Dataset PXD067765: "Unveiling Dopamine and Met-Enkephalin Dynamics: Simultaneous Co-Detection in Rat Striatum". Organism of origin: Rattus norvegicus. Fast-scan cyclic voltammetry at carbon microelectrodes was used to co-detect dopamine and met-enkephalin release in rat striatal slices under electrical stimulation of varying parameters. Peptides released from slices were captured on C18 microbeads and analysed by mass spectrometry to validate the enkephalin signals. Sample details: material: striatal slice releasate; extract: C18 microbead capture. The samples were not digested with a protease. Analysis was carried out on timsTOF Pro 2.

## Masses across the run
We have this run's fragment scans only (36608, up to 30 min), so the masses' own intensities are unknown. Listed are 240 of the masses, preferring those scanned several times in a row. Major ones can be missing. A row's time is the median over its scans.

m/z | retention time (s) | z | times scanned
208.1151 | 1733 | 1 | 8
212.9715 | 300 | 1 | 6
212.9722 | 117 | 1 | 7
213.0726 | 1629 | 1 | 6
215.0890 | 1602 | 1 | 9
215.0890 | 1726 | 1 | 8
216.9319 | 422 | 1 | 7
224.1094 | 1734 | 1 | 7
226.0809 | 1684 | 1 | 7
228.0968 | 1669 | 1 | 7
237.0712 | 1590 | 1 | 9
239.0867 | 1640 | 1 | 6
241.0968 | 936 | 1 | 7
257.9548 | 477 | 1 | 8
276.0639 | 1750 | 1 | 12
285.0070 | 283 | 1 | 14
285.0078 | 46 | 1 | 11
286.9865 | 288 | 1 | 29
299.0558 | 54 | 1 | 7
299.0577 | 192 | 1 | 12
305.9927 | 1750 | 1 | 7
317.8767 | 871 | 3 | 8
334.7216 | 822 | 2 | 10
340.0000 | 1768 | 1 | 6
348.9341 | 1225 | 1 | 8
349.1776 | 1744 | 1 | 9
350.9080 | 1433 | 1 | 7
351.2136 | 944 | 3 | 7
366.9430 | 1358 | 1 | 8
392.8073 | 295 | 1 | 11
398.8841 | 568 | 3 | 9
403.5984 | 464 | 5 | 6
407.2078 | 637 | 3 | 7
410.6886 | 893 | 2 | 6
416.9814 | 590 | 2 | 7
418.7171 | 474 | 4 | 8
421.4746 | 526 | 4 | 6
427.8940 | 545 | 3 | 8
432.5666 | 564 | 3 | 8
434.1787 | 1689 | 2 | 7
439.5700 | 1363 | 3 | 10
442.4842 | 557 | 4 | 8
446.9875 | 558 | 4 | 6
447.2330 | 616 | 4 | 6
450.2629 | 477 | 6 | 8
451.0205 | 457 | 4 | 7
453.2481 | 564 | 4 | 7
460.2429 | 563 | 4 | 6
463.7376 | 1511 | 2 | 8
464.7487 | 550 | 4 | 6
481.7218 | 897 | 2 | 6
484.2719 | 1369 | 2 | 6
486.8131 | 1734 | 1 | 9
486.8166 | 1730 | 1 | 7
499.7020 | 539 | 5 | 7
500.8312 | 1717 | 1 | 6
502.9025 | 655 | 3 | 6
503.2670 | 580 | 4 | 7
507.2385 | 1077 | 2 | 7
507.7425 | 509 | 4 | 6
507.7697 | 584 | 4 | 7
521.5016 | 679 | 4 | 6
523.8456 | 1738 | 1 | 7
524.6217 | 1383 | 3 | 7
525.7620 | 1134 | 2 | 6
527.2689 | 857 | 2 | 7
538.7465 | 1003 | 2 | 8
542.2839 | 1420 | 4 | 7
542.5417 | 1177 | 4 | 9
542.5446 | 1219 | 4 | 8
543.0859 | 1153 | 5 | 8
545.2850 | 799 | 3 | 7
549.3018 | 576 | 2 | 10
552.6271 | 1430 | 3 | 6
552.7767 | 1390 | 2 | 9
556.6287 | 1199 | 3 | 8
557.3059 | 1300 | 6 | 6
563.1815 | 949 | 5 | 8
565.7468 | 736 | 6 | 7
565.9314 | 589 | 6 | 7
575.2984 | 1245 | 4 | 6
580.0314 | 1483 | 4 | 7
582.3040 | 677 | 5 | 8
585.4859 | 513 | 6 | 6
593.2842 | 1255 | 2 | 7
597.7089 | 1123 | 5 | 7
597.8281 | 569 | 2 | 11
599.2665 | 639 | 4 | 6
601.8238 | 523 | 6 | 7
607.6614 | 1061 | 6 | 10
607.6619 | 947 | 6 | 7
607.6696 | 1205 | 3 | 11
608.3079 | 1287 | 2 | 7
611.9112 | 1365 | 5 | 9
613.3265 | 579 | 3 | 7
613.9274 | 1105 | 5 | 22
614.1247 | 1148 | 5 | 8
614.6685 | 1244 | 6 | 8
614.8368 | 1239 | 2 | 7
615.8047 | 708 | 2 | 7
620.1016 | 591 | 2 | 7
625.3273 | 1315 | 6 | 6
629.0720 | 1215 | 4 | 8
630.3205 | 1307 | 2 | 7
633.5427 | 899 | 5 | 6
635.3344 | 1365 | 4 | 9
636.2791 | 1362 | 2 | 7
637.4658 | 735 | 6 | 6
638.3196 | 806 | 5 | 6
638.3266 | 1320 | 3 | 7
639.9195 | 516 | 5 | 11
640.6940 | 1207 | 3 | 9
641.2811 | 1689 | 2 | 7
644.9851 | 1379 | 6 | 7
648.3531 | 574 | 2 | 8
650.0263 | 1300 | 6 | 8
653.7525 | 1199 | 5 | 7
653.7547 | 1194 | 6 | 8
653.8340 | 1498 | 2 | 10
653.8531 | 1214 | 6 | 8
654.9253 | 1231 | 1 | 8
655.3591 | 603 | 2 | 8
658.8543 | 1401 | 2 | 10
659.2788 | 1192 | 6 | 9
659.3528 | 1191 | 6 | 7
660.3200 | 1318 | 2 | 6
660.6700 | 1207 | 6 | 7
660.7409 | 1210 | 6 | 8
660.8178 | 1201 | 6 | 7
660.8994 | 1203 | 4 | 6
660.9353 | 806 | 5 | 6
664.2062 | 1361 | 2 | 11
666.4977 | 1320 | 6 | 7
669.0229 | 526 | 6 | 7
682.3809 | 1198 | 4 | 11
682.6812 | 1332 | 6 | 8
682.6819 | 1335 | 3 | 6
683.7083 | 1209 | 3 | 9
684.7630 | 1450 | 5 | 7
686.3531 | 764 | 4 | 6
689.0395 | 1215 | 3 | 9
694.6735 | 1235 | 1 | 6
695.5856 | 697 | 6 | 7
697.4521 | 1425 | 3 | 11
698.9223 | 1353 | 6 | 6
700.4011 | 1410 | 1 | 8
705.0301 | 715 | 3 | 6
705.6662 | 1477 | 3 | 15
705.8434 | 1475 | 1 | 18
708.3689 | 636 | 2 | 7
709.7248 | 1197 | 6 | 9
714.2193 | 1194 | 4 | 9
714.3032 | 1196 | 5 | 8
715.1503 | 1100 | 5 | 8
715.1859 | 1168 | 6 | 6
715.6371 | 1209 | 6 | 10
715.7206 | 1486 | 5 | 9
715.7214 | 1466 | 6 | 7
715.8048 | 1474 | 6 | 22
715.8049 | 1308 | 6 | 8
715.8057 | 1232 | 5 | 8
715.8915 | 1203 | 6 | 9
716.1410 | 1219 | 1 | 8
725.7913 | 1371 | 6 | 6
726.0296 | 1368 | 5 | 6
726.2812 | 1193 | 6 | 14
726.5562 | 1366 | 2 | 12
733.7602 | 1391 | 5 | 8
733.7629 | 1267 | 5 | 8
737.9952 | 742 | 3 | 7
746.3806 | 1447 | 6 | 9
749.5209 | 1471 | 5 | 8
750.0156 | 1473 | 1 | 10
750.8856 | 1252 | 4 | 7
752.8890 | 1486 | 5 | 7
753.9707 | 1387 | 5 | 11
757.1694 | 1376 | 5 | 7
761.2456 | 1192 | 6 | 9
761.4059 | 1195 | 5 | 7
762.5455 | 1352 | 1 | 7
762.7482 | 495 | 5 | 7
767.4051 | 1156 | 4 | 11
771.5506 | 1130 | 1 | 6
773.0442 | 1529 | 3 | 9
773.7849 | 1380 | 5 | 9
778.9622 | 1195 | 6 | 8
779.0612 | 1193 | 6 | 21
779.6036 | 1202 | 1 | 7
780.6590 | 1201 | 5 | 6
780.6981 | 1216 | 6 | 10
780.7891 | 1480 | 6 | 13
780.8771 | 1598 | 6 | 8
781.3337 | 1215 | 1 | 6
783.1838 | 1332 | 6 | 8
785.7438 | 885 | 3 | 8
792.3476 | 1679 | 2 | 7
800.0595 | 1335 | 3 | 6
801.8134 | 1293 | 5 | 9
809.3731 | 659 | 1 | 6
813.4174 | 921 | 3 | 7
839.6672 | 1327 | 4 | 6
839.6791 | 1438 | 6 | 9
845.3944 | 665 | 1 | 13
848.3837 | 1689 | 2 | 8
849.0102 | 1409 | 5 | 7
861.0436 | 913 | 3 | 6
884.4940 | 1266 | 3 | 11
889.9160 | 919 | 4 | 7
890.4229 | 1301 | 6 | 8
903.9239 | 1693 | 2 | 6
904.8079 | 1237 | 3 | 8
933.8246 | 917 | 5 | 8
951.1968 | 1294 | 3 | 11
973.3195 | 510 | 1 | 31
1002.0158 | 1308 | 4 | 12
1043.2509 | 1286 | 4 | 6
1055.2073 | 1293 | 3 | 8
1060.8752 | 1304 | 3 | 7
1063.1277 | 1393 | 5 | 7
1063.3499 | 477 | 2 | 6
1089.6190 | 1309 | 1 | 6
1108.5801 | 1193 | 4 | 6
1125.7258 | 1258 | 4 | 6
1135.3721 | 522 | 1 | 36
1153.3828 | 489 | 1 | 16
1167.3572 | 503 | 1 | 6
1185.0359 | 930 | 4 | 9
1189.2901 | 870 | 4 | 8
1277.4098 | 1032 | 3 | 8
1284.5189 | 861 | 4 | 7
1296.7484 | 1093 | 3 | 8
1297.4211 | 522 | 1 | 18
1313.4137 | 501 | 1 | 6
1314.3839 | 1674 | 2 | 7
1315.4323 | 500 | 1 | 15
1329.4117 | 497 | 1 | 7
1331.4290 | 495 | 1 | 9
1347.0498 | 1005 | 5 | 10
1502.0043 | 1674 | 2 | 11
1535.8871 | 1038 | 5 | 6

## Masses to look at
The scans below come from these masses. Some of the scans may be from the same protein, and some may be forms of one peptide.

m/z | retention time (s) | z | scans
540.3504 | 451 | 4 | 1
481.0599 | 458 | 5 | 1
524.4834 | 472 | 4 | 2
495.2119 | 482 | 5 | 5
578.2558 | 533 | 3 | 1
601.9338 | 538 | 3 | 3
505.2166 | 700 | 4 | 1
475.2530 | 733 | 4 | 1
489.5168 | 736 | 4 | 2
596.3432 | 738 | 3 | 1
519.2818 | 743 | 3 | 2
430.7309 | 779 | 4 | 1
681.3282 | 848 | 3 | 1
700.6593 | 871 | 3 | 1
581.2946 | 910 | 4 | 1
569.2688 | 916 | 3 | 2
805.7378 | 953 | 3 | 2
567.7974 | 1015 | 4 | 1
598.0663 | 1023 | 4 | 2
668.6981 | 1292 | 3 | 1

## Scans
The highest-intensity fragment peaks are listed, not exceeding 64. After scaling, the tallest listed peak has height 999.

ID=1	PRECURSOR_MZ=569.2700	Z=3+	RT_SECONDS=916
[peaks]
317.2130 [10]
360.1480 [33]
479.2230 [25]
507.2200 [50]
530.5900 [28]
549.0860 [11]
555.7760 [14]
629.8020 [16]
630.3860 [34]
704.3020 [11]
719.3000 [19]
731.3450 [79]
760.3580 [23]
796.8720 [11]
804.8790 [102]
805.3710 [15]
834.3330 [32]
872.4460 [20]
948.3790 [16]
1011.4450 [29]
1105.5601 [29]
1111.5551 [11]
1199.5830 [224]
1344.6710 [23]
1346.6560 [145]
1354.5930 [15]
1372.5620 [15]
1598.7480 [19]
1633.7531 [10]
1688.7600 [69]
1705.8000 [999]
Shortlist:
1) PFDFPDDNQNAKKVA (prob. 99%)
Annotated peaks: 317.2130 y3; 630.3860 y6; 1199.5830 y11; 1346.6560 y12; 731.3450 y13++; 804.8790 y14++; 360.1480 b3; 507.2200 b4; 719.3000 b6; 834.3330 b7; 948.3790 b8; 1372.5620 b12-NH3; 1598.7480 b14-H2O; 479.2230 a4; 1705.8000 prec; 805.3710 y14++ M+1

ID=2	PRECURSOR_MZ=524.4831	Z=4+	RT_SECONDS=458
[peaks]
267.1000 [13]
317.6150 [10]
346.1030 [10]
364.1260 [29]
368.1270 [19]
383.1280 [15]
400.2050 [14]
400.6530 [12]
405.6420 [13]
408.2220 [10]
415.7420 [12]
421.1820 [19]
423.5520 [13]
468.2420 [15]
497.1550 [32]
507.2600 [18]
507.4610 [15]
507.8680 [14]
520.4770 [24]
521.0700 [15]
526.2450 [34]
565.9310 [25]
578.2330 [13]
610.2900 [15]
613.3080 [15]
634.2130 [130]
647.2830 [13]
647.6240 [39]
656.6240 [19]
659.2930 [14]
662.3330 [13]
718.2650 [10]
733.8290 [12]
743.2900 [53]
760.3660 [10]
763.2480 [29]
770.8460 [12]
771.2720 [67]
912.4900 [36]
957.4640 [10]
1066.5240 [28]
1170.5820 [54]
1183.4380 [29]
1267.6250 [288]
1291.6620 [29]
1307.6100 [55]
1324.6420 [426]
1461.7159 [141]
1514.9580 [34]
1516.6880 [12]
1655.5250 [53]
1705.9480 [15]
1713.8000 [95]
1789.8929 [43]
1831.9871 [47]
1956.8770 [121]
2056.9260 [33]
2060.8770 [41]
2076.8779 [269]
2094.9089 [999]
Shortlist:
1) HEDHDHGPEELHRHHRG (prob. 99%)
Annotated peaks: 662.3330 y5; 400.2050 y6++; 912.4900 y7; 1170.5820 y9; 1267.6250 y10; 1324.6420 y11; 1461.7159 y12; 526.2450 y13+++; 1713.8000 y14; 610.2900 y15+++; 267.1000 b2; 634.2130 b5; 317.6150 b5++; 771.2720 b6; 1183.4380 b10; 1307.6100 y11-NH3; 364.1260 b3-H2O; 405.6420 b7-H2O++; 2094.9089 prec; 421.1820 HGPE internal; 497.1550 EDHD internal

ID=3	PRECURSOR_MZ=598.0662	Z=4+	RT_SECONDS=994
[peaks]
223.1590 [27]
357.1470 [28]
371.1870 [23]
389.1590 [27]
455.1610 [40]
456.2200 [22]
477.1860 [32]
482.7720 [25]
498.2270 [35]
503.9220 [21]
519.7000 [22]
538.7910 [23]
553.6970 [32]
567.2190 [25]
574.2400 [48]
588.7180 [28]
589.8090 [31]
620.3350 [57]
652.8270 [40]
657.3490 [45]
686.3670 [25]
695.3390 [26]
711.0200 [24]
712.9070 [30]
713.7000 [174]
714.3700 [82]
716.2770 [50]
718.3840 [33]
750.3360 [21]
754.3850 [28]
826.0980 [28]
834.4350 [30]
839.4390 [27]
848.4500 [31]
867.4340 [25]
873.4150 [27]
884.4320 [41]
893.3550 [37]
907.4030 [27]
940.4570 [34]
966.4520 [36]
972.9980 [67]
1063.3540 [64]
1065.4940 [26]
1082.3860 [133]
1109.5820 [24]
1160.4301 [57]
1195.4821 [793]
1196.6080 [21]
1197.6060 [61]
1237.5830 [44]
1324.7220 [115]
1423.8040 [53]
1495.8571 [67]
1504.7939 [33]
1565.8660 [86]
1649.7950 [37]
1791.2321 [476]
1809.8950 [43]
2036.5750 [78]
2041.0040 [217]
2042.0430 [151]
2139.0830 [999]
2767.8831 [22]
Shortlist:
1) HLPPSYEAAVKSELNRYSSLK (prob. 99%)
Annotated peaks: 867.4340 y7; 1109.5820 y9; 1196.6080 y10; 1324.7220 y11; 1423.8040 y12; 1565.8660 y14; 972.9980 y17++; 2042.0430 y18; 2139.0830 y19; 713.7000 y19+++; 695.3390 b6; 966.4520 b9; 1065.4940 b10; 589.8090 y10-H2O++; 839.4390 y15-NH3++; 1504.7939 b14-H2O; 223.1590 a2; 371.1870 EAAV internal; 477.1860 PSYE internal; 574.2400 PPSYE internal

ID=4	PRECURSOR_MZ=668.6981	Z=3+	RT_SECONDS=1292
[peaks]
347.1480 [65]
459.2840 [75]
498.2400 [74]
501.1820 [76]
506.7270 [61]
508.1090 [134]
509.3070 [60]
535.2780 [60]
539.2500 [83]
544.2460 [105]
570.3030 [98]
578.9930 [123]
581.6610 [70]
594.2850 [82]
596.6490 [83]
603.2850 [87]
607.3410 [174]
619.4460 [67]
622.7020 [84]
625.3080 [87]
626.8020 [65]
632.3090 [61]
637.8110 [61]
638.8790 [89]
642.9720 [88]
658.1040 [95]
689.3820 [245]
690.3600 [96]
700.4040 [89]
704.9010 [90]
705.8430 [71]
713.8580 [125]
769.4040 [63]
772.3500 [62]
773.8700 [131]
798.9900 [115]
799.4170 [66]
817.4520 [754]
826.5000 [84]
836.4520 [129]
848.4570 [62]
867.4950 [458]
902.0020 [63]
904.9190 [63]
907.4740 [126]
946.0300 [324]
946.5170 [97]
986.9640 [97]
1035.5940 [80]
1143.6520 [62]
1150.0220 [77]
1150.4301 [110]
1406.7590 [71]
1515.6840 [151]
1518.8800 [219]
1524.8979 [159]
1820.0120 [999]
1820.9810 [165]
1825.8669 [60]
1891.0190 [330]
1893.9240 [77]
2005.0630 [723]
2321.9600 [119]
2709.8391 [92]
Shortlist:
1) [Acetyl]-AASVDLELKKAFTELQAK (prob. 99%)
Annotated peaks: 459.2840 y4; 689.3820 y6; 836.4520 y7; 907.4740 y8; 1035.5940 y9; 638.8790 y11++; 1518.8800 y13; 817.4520 y14++; 1820.0120 y16; 607.3410 y16+++; 1891.0190 y17; 946.0300 y17++; 570.3030 y5-H2O; 902.0020 y16-NH3++; 946.5170 y17++ M+1

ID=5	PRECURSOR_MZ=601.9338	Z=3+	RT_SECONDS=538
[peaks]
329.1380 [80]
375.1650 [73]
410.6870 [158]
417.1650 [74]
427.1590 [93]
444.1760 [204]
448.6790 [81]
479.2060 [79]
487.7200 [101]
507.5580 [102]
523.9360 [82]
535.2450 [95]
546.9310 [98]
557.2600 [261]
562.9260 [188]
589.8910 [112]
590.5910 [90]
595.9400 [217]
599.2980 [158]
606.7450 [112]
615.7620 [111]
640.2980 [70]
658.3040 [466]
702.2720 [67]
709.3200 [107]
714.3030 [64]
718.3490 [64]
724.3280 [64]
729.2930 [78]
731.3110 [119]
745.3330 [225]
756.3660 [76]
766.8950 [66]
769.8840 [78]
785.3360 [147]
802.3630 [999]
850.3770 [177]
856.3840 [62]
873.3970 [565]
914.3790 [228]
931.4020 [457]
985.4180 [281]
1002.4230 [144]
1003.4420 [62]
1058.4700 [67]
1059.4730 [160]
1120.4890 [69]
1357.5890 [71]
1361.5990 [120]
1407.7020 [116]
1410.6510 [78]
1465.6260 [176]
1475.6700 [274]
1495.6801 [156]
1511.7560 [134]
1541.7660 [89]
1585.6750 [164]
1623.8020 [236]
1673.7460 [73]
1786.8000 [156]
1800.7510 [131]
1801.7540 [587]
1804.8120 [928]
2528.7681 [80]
Shortlist:
1) AEQNRM[Oxidation]GQAGSTISNSH (prob. 99%)
Annotated peaks: 444.1760 y4; 557.2600 y5; 658.3040 y6; 745.3330 y7; 802.3630 y8; 873.3970 y9; 1058.4700 y11; 1361.5990 y13; 1475.6700 y14; 535.2450 y15+++; 329.1380 b3; 599.2980 b5; 931.4020 b8; 1002.4230 b9; 1059.4730 b10; 724.3280 b14++; 427.1590 y4-NH3; 640.2980 y6-H2O; 856.3840 y9-NH3; 1585.6750 y15-H2O; 729.2930 b6-NH3; 785.3360 b7-H2O; 914.3790 b8-NH3; 985.4180 b9-NH3; 615.7620 b12-NH3++; 595.9400 prec-H2O+++; 1003.4420 b9 M+1

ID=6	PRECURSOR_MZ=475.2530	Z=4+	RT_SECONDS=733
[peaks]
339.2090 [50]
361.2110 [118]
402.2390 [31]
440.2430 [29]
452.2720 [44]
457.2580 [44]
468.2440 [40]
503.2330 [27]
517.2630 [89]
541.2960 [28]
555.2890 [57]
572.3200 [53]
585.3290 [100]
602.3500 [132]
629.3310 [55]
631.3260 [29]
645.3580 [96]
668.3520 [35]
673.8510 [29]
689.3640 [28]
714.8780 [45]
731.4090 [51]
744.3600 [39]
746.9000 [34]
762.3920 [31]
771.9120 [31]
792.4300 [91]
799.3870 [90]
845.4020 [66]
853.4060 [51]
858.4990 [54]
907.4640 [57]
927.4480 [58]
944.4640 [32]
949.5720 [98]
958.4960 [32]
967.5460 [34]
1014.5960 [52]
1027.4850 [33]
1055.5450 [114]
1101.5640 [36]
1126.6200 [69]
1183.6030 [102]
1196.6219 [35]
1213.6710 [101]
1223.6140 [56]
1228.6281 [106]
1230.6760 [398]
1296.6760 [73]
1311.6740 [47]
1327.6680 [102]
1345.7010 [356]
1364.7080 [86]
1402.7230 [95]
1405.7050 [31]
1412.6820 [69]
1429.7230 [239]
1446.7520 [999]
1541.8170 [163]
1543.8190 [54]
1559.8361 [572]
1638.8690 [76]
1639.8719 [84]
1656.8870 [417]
Shortlist:
1) [Acetyl]-AKPLTDSERQKQISVR (prob. 90%)
Annotated peaks: 361.2110 y3; 602.3500 y5; 858.4990 y7; 1014.5960 y8; 572.3200 y9++; 1230.6760 y10; 1345.7010 y11; 1446.7520 y12; 1559.8361 y13; 1656.8870 y14; 339.2090 b3; 452.2720 b4; 668.3520 b6; 1296.6760 b11; 457.2580 y4-NH3; 585.3290 y5-NH3; 1126.6200 y9-NH3; 1213.6710 y10-NH3; 1327.6680 y11-H2O; 1429.7230 y12-NH3; 714.8780 y12-H2O++; 1541.8170 y13-H2O; 771.9120 y13-NH3++; 1638.8690 y14-H2O; 1639.8719 y14-NH3

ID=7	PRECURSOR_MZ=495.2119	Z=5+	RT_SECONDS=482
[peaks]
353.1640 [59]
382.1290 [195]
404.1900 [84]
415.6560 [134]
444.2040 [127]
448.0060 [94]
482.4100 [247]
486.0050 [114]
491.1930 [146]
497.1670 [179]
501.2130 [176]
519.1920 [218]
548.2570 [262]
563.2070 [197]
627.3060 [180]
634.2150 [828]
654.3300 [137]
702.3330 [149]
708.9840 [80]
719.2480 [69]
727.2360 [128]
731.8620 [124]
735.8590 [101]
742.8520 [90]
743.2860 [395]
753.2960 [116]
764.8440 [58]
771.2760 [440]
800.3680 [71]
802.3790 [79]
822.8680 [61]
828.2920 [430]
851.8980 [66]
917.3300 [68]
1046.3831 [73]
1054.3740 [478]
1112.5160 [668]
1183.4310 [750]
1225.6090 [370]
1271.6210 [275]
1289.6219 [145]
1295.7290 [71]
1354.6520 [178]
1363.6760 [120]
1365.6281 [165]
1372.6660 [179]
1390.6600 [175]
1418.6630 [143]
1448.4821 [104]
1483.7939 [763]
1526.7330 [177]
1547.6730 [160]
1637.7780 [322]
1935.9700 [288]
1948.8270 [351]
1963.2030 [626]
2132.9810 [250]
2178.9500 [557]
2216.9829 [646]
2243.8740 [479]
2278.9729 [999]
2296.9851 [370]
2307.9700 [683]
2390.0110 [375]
Against scan 2, the neutral mass is about 377.12 Da heavier. Shared peaks include that scan's b5, b6 and b10. Shifted by that mass: scan 2's y7 to 1289.6219 (y10 here), y9 to 1547.6730 (y12 here).
Shortlist:
1) HEDHDHGPEELHRHHRGM[Oxidation]TE (prob. 90%)
Annotated peaks: 1289.6219 y10; 1418.6630 y11; 1547.6730 y12; 822.8680 y13++; 382.1290 b3; 519.1920 b4; 634.2150 b5; 771.2760 b6; 828.2920 b7; 1054.3740 b9; 1183.4310 b10; 1225.6090 y10-CH4SO; 1271.6210 y10-H2O; 1354.6520 y11-CH4SO; 1637.7780 y14-CH4SO; 2307.9700 b19-NH3; 491.1930 a4; 743.2860 a6; 482.4100 prec-CH4SO^5

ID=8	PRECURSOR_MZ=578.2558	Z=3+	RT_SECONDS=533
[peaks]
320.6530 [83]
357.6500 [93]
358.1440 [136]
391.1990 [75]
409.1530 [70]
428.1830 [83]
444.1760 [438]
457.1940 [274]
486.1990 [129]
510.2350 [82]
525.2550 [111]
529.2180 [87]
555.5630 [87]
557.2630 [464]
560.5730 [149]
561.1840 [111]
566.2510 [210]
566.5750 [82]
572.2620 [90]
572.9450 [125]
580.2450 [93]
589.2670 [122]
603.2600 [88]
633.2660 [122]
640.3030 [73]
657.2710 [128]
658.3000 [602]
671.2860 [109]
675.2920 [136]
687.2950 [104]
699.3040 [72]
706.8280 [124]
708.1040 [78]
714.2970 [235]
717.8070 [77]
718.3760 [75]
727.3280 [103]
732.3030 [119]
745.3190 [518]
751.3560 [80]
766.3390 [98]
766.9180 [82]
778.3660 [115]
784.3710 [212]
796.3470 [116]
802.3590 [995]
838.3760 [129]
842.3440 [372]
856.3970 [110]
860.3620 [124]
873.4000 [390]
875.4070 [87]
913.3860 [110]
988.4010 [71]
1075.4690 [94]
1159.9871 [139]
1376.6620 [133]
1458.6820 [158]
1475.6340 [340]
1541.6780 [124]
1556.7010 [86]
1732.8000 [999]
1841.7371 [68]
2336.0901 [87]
Relative to scan 5, the neutral mass is about 71.03 Da lighter. Shared peaks include scan 5's y4, y5, y6, y7, y8 and y9. Shifted by that mass: that scan's b8 to 860.3620 (b7 here).
Shortlist:
1) EQNRM[Oxidation]GQAGSTISNSH (prob. 99%)
Annotated peaks: 444.1760 y4; 557.2630 y5; 658.3000 y6; 745.3190 y7; 802.3590 y8; 873.4000 y9; 603.2600 y12++; 1475.6340 y14; 675.2920 b5; 732.3030 b6; 860.3620 b7; 988.4010 b9; 1075.4690 b10; 1376.6620 b13; 640.3030 y6-H2O; 320.6530 y6-H2O++; 727.3280 y7-H2O; 784.3710 y8-H2O; 856.3970 y9-NH3; 428.1830 y9-H2O++; 1458.6820 y14-NH3; 510.2350 b4-H2O; 657.2710 b5-H2O; 714.2970 b6-H2O; 357.6500 b6-H2O++; 358.1440 b6-NH3++; 842.3440 b7-H2O; 913.3860 b8-H2O; 457.1940 b8-H2O++; 486.1990 b9-NH3++; 529.2180 b10-H2O++; 580.2450 b11-NH3++; 572.2620 prec-H2O+++

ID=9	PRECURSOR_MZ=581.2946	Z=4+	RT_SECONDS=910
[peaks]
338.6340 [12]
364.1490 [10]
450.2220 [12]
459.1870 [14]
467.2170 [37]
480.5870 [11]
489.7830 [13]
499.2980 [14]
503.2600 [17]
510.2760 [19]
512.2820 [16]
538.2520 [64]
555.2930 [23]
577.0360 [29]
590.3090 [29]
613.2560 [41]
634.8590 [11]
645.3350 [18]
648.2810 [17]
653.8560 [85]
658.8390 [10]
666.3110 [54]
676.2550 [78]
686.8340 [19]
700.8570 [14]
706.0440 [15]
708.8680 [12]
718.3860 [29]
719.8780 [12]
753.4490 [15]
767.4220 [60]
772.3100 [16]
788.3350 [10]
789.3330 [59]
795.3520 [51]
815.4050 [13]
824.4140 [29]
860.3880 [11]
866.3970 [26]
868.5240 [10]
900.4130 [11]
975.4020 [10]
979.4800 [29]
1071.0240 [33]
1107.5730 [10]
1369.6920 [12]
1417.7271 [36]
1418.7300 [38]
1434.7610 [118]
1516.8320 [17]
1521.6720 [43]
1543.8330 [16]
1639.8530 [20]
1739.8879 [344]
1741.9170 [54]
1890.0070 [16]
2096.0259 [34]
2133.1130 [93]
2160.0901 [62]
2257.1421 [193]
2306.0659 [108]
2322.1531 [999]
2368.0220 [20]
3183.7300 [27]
Shortlist:
1) [Acetyl]-M[Oxidation]DKNELVQKAKLAEQAERY (prob. 99%)
Annotated peaks: 467.2170 y3; 538.2520 y4; 666.3110 y5; 795.3520 y6; 866.3970 y7; 979.4800 y8; 1107.5730 y9; 653.8560 y11++; 1434.7610 y12; 767.4220 y13++; 1890.0070 y16; 2133.1130 y18; 676.2550 b5; 338.6340 b5++; 789.3330 b6; 1071.0240 b18++; 648.2810 y5-H2O; 645.3350 y11-NH3++; 1417.7271 y12-NH3; 708.8680 y12-H2O++; 1516.8320 y13-NH3; 772.3100 b6-NH3; 824.4140 b7-CH4SO; 719.8780 b12-H2O++; 1639.8530 b14-NH3; 577.0360 prec-NH3++++; 2322.1531 prec; 1418.7300 y12-NH3 M+1

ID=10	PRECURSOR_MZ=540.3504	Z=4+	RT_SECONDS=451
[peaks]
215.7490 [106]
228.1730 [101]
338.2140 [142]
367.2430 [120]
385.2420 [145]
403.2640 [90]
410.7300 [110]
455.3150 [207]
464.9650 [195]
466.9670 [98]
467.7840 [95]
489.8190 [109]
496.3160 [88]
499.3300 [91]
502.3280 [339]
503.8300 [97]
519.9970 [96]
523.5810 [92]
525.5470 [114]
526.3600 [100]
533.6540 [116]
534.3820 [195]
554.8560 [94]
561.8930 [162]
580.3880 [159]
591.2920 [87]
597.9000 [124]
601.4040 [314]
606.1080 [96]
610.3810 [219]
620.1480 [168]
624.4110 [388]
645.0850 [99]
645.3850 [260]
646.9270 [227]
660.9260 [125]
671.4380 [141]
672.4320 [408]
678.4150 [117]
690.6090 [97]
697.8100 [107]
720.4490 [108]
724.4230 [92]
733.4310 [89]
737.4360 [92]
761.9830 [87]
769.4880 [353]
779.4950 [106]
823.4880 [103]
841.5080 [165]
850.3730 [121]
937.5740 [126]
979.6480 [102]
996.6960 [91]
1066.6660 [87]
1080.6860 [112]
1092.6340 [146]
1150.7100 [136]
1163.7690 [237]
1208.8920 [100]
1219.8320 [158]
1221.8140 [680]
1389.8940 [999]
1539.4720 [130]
Shortlist:
1) PKGKKAKGKKVAPAPAVVKKQ (prob. 99%)
Annotated peaks: 403.2640 y3; 502.3280 y4; 601.4040 y5; 672.4320 y6; 769.4880 y7; 385.2420 y7++; 937.5740 y9; 645.0850 y19+++; 610.3810 b6; 526.3600 b10++; 1221.8140 b12; 1389.8940 b14; 496.3160 b15+++; 779.4950 b16++; 519.9970 b16+++; 671.4380 b20+++; 823.4880 y8-NH3; 228.1730 KV internal

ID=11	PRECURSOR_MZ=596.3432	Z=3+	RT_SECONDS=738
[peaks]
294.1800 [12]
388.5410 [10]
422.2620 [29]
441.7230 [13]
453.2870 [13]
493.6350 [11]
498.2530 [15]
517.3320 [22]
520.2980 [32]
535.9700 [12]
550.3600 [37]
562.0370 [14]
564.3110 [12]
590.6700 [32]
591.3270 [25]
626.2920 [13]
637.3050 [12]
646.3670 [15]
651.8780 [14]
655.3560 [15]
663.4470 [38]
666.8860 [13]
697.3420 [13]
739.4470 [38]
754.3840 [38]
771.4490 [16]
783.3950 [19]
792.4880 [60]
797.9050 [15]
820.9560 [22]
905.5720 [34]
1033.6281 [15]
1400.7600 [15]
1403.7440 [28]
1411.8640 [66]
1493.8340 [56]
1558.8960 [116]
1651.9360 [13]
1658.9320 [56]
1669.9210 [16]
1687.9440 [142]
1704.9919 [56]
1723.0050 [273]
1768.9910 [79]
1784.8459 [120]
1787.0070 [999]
Shortlist:
1) VEM[Oxidation]HLKQIEIKKFK (prob. 99%)
Annotated peaks: 294.1800 y2; 550.3600 y4; 663.4470 y5; 792.4880 y6; 905.5720 y7; 453.2870 y7++; 1033.6281 y8; 1411.8640 y11; 1558.8960 y12; 520.2980 y12+++; 1687.9440 y13; 626.2920 b5; 754.3840 b6; 441.7230 b7++; 1493.8340 b12; 820.9560 b13++; 771.4490 y12-NH3++; 1669.9210 y13-H2O; 590.6700 prec-NH3+++; 1787.0070 prec

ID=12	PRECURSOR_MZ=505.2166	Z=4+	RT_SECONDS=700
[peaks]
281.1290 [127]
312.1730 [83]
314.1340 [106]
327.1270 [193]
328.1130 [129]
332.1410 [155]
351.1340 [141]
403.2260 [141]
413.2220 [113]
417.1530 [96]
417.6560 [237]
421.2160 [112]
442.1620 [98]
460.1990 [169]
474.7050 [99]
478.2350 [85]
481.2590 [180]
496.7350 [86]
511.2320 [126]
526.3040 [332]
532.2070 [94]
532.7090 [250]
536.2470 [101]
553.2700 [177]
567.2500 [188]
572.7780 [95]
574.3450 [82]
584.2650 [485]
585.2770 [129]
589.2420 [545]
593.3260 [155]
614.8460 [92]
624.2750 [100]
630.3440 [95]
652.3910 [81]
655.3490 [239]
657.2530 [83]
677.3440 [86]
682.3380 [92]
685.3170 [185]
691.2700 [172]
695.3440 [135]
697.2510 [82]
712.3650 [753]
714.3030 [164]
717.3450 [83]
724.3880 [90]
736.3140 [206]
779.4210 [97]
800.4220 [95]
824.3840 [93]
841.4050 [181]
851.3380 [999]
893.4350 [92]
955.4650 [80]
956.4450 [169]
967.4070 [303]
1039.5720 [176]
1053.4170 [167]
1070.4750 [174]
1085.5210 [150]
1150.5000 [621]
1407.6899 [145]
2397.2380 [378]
Shortlist:
1) HGHQEFDPDNEGELRHT (prob. 99%)
Annotated peaks: 413.2220 y3; 526.3040 y4; 655.3490 y5; 712.3650 y6; 841.4050 y7; 421.2160 y7++; 955.4650 y8; 478.2350 y8++; 1070.4750 y9; 584.2650 y10++; 332.1410 b3; 460.1990 b4; 589.2420 b5; 736.3140 b6; 851.3380 b7; 474.7050 b8++; 532.2070 b9++; 695.3440 y6-NH3; 824.3840 y7-NH3; 1150.5000 y10-NH3; 314.1340 b3-H2O; 417.6560 b7-NH3++; 327.1270 PDN internal; 328.1130 DPD internal

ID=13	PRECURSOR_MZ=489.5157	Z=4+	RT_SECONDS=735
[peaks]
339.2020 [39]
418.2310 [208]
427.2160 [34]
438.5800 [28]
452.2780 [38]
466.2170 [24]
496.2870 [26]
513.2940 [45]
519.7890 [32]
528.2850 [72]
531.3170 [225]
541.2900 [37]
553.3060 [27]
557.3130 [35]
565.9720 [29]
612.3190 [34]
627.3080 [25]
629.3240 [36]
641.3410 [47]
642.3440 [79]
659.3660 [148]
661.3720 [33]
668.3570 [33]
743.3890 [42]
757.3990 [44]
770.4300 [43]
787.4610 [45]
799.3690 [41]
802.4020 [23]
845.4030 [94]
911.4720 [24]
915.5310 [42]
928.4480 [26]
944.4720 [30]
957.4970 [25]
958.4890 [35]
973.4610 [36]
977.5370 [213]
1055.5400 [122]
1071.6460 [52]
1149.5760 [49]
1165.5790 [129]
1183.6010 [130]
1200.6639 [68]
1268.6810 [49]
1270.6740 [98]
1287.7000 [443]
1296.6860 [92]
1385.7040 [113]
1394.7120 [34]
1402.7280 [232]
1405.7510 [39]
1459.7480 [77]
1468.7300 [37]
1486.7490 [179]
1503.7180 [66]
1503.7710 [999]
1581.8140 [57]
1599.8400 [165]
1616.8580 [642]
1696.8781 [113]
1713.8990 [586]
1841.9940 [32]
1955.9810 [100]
Compared with scan 6, the neutral mass is about 57.05 Da heavier. Recurring here: scan 6's b3, b4, b6 and b11. Moved by the same mass: scan 6's y7 to 915.5310 (y8 here), y8 to 1071.6460 (y9 here), y10 to 1287.7000 (y11 here), y11 to 1402.7280 (y12 here), y12 to 1503.7710 (y13 here).
Shortlist:
1) [Acetyl]-AKPLTDSERQKQISVRG (prob. 99%)
Annotated peaks: 418.2310 y4; 531.3170 y5; 659.3660 y6; 787.4610 y7; 915.5310 y8; 1071.6460 y9; 1200.6639 y10; 1287.7000 y11; 1402.7280 y12; 1503.7710 y13; 1616.8580 y14; 1713.8990 y15; 1841.9940 y16; 339.2020 b3; 452.2780 b4; 668.3570 b6; 1296.6860 b11; 642.3440 y6-NH3; 770.4300 y7-NH3; 1270.6740 y11-NH3; 1385.7040 y12-NH3; 1486.7490 y13-NH3; 743.3890 y13-H2O++; 1599.8400 y14-NH3; 1696.8781 y15-NH3; 1268.6810 a11; 427.2160 PLTD internal

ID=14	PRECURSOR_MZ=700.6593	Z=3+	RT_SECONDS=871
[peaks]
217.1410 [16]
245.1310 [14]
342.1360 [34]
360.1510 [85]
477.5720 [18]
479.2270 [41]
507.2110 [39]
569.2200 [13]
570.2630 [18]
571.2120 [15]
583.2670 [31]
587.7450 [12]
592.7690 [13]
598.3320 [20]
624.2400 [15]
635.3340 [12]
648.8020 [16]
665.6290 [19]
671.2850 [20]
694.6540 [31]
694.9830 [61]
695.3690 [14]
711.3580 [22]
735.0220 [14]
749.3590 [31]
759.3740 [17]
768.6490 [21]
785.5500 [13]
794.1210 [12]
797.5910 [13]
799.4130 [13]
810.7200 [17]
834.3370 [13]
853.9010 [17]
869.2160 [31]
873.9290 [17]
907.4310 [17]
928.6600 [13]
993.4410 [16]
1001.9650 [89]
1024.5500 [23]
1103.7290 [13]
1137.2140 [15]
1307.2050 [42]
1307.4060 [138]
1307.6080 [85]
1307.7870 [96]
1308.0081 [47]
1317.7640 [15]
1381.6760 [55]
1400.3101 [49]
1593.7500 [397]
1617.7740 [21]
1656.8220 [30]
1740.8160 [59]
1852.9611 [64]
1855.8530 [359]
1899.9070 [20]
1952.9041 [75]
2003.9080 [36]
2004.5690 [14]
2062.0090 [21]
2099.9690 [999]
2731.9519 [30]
Against scan 1, this peptide measures about 394.17 Da heavier. Recurring here: scan 1's b3, b4 and b7. Moved by the same mass, divided by the ion's charge: scan 1's y6 to 1024.5500 (y10 here), y11 to 1593.7500 (y15 here), y12 to 1740.8160 (y16 here), y14++ to 1001.9650 (y18++ here).
Shortlist:
1) PFDFPDDNQNAKKVAAGHE (prob. 99%)
Annotated peaks: 342.1360 y3; 583.2670 y6; 711.3580 y7; 1024.5500 y10; 1381.6760 y13; 1593.7500 y15; 1740.8160 y16; 1855.8530 y17; 1001.9650 y18++; 245.1310 b2; 360.1510 b3; 507.2110 b4; 834.3370 b7; 759.3740 b13++; 1952.9041 b18; 993.4410 y18-NH3++; 217.1410 a2; 479.2270 a4; 694.6540 prec-H2O+++; 694.9830 prec-NH3+++; 2099.9690 prec

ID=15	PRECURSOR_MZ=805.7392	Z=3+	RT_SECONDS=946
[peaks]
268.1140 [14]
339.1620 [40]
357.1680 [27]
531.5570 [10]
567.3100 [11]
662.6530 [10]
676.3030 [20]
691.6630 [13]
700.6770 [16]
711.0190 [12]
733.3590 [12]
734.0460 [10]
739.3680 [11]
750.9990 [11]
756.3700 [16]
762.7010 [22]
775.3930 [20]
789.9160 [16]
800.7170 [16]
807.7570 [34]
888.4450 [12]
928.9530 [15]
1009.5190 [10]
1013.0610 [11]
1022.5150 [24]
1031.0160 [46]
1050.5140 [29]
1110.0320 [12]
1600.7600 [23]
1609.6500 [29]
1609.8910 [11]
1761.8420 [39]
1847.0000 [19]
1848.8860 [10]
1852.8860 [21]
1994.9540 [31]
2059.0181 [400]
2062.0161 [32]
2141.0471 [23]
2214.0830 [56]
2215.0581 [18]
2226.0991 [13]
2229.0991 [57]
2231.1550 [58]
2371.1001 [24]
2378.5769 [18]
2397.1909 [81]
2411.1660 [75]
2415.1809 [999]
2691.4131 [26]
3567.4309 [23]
Shortlist:
1) SPTAPLSPM[Oxidation]SPPGYKLVTGDRNN (prob. 90%)
Annotated peaks: 676.3030 y6; 888.4450 y8; 1761.8420 y16; 1848.8860 y17; 2059.0181 y19; 2231.1550 y21; 357.1680 b4; 567.3100 b6; 2214.0830 y21-NH3; 339.1620 b4-H2O; 1994.9540 b20-H2O; 2415.1809 prec; 2215.0581 y21-NH3 M+1

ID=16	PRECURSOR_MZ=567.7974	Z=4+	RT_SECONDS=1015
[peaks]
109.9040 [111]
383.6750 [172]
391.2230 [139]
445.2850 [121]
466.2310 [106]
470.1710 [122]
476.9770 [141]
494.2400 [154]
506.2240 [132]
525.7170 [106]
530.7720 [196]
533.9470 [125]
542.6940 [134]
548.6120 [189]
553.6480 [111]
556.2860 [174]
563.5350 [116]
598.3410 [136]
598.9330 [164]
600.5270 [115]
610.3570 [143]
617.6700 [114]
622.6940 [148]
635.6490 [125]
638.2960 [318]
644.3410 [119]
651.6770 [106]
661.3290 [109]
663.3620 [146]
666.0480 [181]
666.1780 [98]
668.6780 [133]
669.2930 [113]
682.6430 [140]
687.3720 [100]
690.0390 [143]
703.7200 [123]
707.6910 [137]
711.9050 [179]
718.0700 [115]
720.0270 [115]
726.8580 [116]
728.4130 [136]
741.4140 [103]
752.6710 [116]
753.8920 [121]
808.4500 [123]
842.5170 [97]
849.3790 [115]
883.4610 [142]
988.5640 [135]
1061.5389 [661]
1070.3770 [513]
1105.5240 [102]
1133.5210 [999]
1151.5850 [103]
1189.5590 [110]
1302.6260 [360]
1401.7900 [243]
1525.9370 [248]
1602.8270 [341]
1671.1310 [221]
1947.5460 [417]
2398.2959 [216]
Shortlist:
1) PVHDLTIGVEFGARMVNIDGK (prob. 50%)
2) other (prob. 50%)
Annotated peaks: 530.7720 y10++; 663.3620 b6; 1061.5389 b10; 563.5350 prec-NH3++++

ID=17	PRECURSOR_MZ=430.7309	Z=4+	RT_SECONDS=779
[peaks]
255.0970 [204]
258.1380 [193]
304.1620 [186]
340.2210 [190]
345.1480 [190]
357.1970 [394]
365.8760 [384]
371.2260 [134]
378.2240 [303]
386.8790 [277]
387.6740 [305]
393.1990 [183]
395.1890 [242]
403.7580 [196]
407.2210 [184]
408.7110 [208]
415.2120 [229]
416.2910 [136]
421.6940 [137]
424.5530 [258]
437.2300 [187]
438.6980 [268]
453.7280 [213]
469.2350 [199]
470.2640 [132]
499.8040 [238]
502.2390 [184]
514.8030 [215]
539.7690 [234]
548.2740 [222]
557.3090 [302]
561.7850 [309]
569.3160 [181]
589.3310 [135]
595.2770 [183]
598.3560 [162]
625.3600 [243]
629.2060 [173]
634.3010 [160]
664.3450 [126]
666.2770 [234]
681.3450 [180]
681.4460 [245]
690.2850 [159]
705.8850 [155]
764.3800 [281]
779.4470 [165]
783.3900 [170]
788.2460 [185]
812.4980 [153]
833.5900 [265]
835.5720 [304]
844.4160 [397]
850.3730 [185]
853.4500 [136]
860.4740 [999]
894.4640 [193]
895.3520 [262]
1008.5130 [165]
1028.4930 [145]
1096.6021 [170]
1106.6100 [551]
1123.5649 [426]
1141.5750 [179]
Shortlist:
1) RLAEKDLDEAYLKR (prob. 98%)
Annotated peaks: 416.2910 y3; 779.4470 y6; 894.4640 y7; 561.7850 y9++; 470.2640 b4; 598.3560 b5; 357.1970 b6++; 1141.5750 b10; 681.3450 y11-H2O++; 1123.5649 b10-H2O; 764.3800 b13-H2O++; 860.4740 prec++

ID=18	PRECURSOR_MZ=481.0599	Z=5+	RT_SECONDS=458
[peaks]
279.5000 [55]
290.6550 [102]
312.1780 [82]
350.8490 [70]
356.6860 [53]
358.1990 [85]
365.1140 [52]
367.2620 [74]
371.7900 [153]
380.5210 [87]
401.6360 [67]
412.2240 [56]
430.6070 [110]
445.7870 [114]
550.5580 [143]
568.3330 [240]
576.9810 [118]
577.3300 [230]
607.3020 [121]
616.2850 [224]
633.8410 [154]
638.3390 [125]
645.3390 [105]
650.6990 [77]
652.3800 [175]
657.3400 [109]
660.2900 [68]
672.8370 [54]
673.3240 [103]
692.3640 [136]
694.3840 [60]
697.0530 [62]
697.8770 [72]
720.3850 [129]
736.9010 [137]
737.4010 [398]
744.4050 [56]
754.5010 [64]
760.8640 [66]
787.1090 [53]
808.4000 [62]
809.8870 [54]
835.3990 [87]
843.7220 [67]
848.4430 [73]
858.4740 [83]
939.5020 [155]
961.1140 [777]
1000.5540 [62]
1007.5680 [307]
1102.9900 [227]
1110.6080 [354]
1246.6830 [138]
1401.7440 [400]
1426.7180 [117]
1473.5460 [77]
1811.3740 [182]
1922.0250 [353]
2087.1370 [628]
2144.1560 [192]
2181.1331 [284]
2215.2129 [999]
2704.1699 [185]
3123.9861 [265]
Shortlist:
1) GEKSRDKKAHEKVTERRPLH (prob. 90%)
Annotated peaks: 1007.5680 y8; 568.3330 y9++; 1401.7440 y11; 736.9010 y12++; 2087.1370 y17; 2215.2129 y18; 673.3240 b6; 1000.5540 b9; 633.8410 b11++; 697.8770 b12++; 1246.6830 y10-H2O; 692.3640 y11-H2O++

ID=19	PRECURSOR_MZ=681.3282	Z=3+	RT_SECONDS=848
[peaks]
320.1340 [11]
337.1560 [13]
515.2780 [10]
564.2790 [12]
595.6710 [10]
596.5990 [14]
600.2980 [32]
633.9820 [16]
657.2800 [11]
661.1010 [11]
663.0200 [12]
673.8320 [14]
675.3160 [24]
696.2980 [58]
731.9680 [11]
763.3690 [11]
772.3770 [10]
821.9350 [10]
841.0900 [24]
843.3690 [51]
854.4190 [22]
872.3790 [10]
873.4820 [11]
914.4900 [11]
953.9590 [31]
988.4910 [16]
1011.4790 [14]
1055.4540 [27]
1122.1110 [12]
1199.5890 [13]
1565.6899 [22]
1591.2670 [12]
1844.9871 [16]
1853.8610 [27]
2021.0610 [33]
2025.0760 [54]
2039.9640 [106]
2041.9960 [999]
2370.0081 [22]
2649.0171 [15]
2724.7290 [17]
Shortlist:
1) HAQPFDFPDDNQNAKKVA (prob. 90%)
Annotated peaks: 1199.5890 y11; 600.2980 y11++; 673.8320 y12++; 337.1560 b3; 696.2980 b6; 843.3690 b7; 1055.4540 b9; 1853.8610 b16; 320.1340 b3-NH3; 675.3160 prec-H2O+++

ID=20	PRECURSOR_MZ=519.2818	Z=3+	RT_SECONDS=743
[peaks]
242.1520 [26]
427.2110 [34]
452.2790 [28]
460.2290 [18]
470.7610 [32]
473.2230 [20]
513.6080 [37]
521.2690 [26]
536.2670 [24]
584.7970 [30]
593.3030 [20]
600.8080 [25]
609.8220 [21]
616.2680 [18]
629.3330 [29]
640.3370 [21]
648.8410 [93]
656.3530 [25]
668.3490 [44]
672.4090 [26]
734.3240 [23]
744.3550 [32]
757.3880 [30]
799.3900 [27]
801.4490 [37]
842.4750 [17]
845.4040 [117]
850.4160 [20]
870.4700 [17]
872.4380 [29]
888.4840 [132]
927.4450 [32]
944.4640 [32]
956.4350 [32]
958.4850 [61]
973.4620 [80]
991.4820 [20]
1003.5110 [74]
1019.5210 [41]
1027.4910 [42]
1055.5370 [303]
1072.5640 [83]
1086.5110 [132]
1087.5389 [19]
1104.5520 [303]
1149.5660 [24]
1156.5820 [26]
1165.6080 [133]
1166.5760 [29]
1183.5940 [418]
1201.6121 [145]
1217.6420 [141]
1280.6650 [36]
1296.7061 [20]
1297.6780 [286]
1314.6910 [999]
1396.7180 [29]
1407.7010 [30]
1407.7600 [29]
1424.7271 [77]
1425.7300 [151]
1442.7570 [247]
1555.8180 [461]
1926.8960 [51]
Against scan 13, this peptide measures about 399.21 Da lighter. Shared peaks include that scan's b4, b6 and b11. Moved by the same mass: that scan's y10 to 801.4490 (y6 here), y11 to 888.4840 (y7 here), y12 to 1003.5110 (y8 here), y13 to 1104.5520 (y9 here), y14 to 1217.6420 (y10 here).
Shortlist:
1) [Acetyl]-AKPLTDSERQKQI (prob. 99%)
Annotated peaks: 672.4090 y5; 801.4490 y6; 888.4840 y7; 1003.5110 y8; 1104.5520 y9; 1217.6420 y10; 1314.6910 y11; 1442.7570 y12; 242.1520 b2; 452.2790 b4; 668.3490 b6; 584.7970 b10++; 1296.7061 b11; 648.8410 b11++; 1424.7271 b12; 870.4700 y7-H2O; 1087.5389 y9-NH3; 600.8080 y10-NH3++; 1297.6780 y11-NH3; 1425.7300 y12-NH3; 640.3370 b11-NH3++; 1407.7010 b12-NH3; 513.6080 prec-NH3+++; 1555.8180 prec; 427.2110 PLTD internal

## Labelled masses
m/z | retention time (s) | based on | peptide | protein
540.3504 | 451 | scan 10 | PKGKKAKGKKVAPAPAVVKKQ | Rpl7a
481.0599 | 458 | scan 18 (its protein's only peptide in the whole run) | GEKSRDKKAHEKVTERRPLH | Ccm2 (rests on one peptide)
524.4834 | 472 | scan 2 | HEDHDHGPEELHRHHRG | Slc39a10
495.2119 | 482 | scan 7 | HEDHDHGPEELHRHHRGM[Oxidation]TE | Slc39a10
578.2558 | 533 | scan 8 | EQNRM[Oxidation]GQAGSTISNSH | Gja1
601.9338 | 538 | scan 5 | AEQNRM[Oxidation]GQAGSTISNSH | Gja1
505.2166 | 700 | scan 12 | HGHQEFDPDNEGELRHT | Slc39a10
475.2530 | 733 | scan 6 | [Acetyl]-AKPLTDSERQKQISVR | Pygb
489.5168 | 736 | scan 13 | [Acetyl]-AKPLTDSERQKQISVRG | Pygb
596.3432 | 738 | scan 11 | VEM[Oxidation]HLKQIEIKKFK | Gja1
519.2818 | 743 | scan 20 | [Acetyl]-AKPLTDSERQKQI | Pygb
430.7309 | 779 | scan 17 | RLAEKDLDEAYLKR | Shisa7
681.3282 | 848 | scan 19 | HAQPFDFPDDNQNAKKVA | Gja1
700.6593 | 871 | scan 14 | PFDFPDDNQNAKKVAAGHE | Gja1
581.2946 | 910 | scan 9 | [Acetyl]-M[Oxidation]DKNELVQKAKLAEQAERY | Ywhaz
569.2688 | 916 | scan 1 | PFDFPDDNQNAKKVA | Gja1
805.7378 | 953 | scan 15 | SPTAPLSPM[Oxidation]SPPGYKLVTGDRNN | Gja1
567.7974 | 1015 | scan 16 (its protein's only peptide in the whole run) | PVHDLTIGVEFGARMVNIDGK (uncertain) | Rab2b, if the peptide is right (rests on one peptide)
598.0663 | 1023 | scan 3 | HLPPSYEAAVKSELNRYSSLK | Shisa7
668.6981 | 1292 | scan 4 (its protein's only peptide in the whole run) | [Acetyl]-AASVDLELKKAFTELQAK | Pfdn1 (rests on one peptide)

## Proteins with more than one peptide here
- Scans 1, 5, 8, 11, 14, 15 and 19: 7 peptides of Gap junction alpha-1 protein (Gja1, P08050). These scans cover residues 123-136, 273-295 and 315-352 of its 382 residues.
- Scans 2, 7 and 12: 3 peptides of Solute carrier family 39 member 10 (Slc39a10, D4A517). These scans cover residues 36-55 and 302-318 of its 844 residues.
- Scans 3 and 17: 2 peptides of Shisa family member 7 (Shisa7, D3ZPJ0). These scans cover residues 323-357 of its 558 residues.
- Scans 6, 13 and 20: 3 peptides of Glycogen phosphorylase, brain form (Pygb, P53534). These scans cover residues 2-18 of its 838 residues.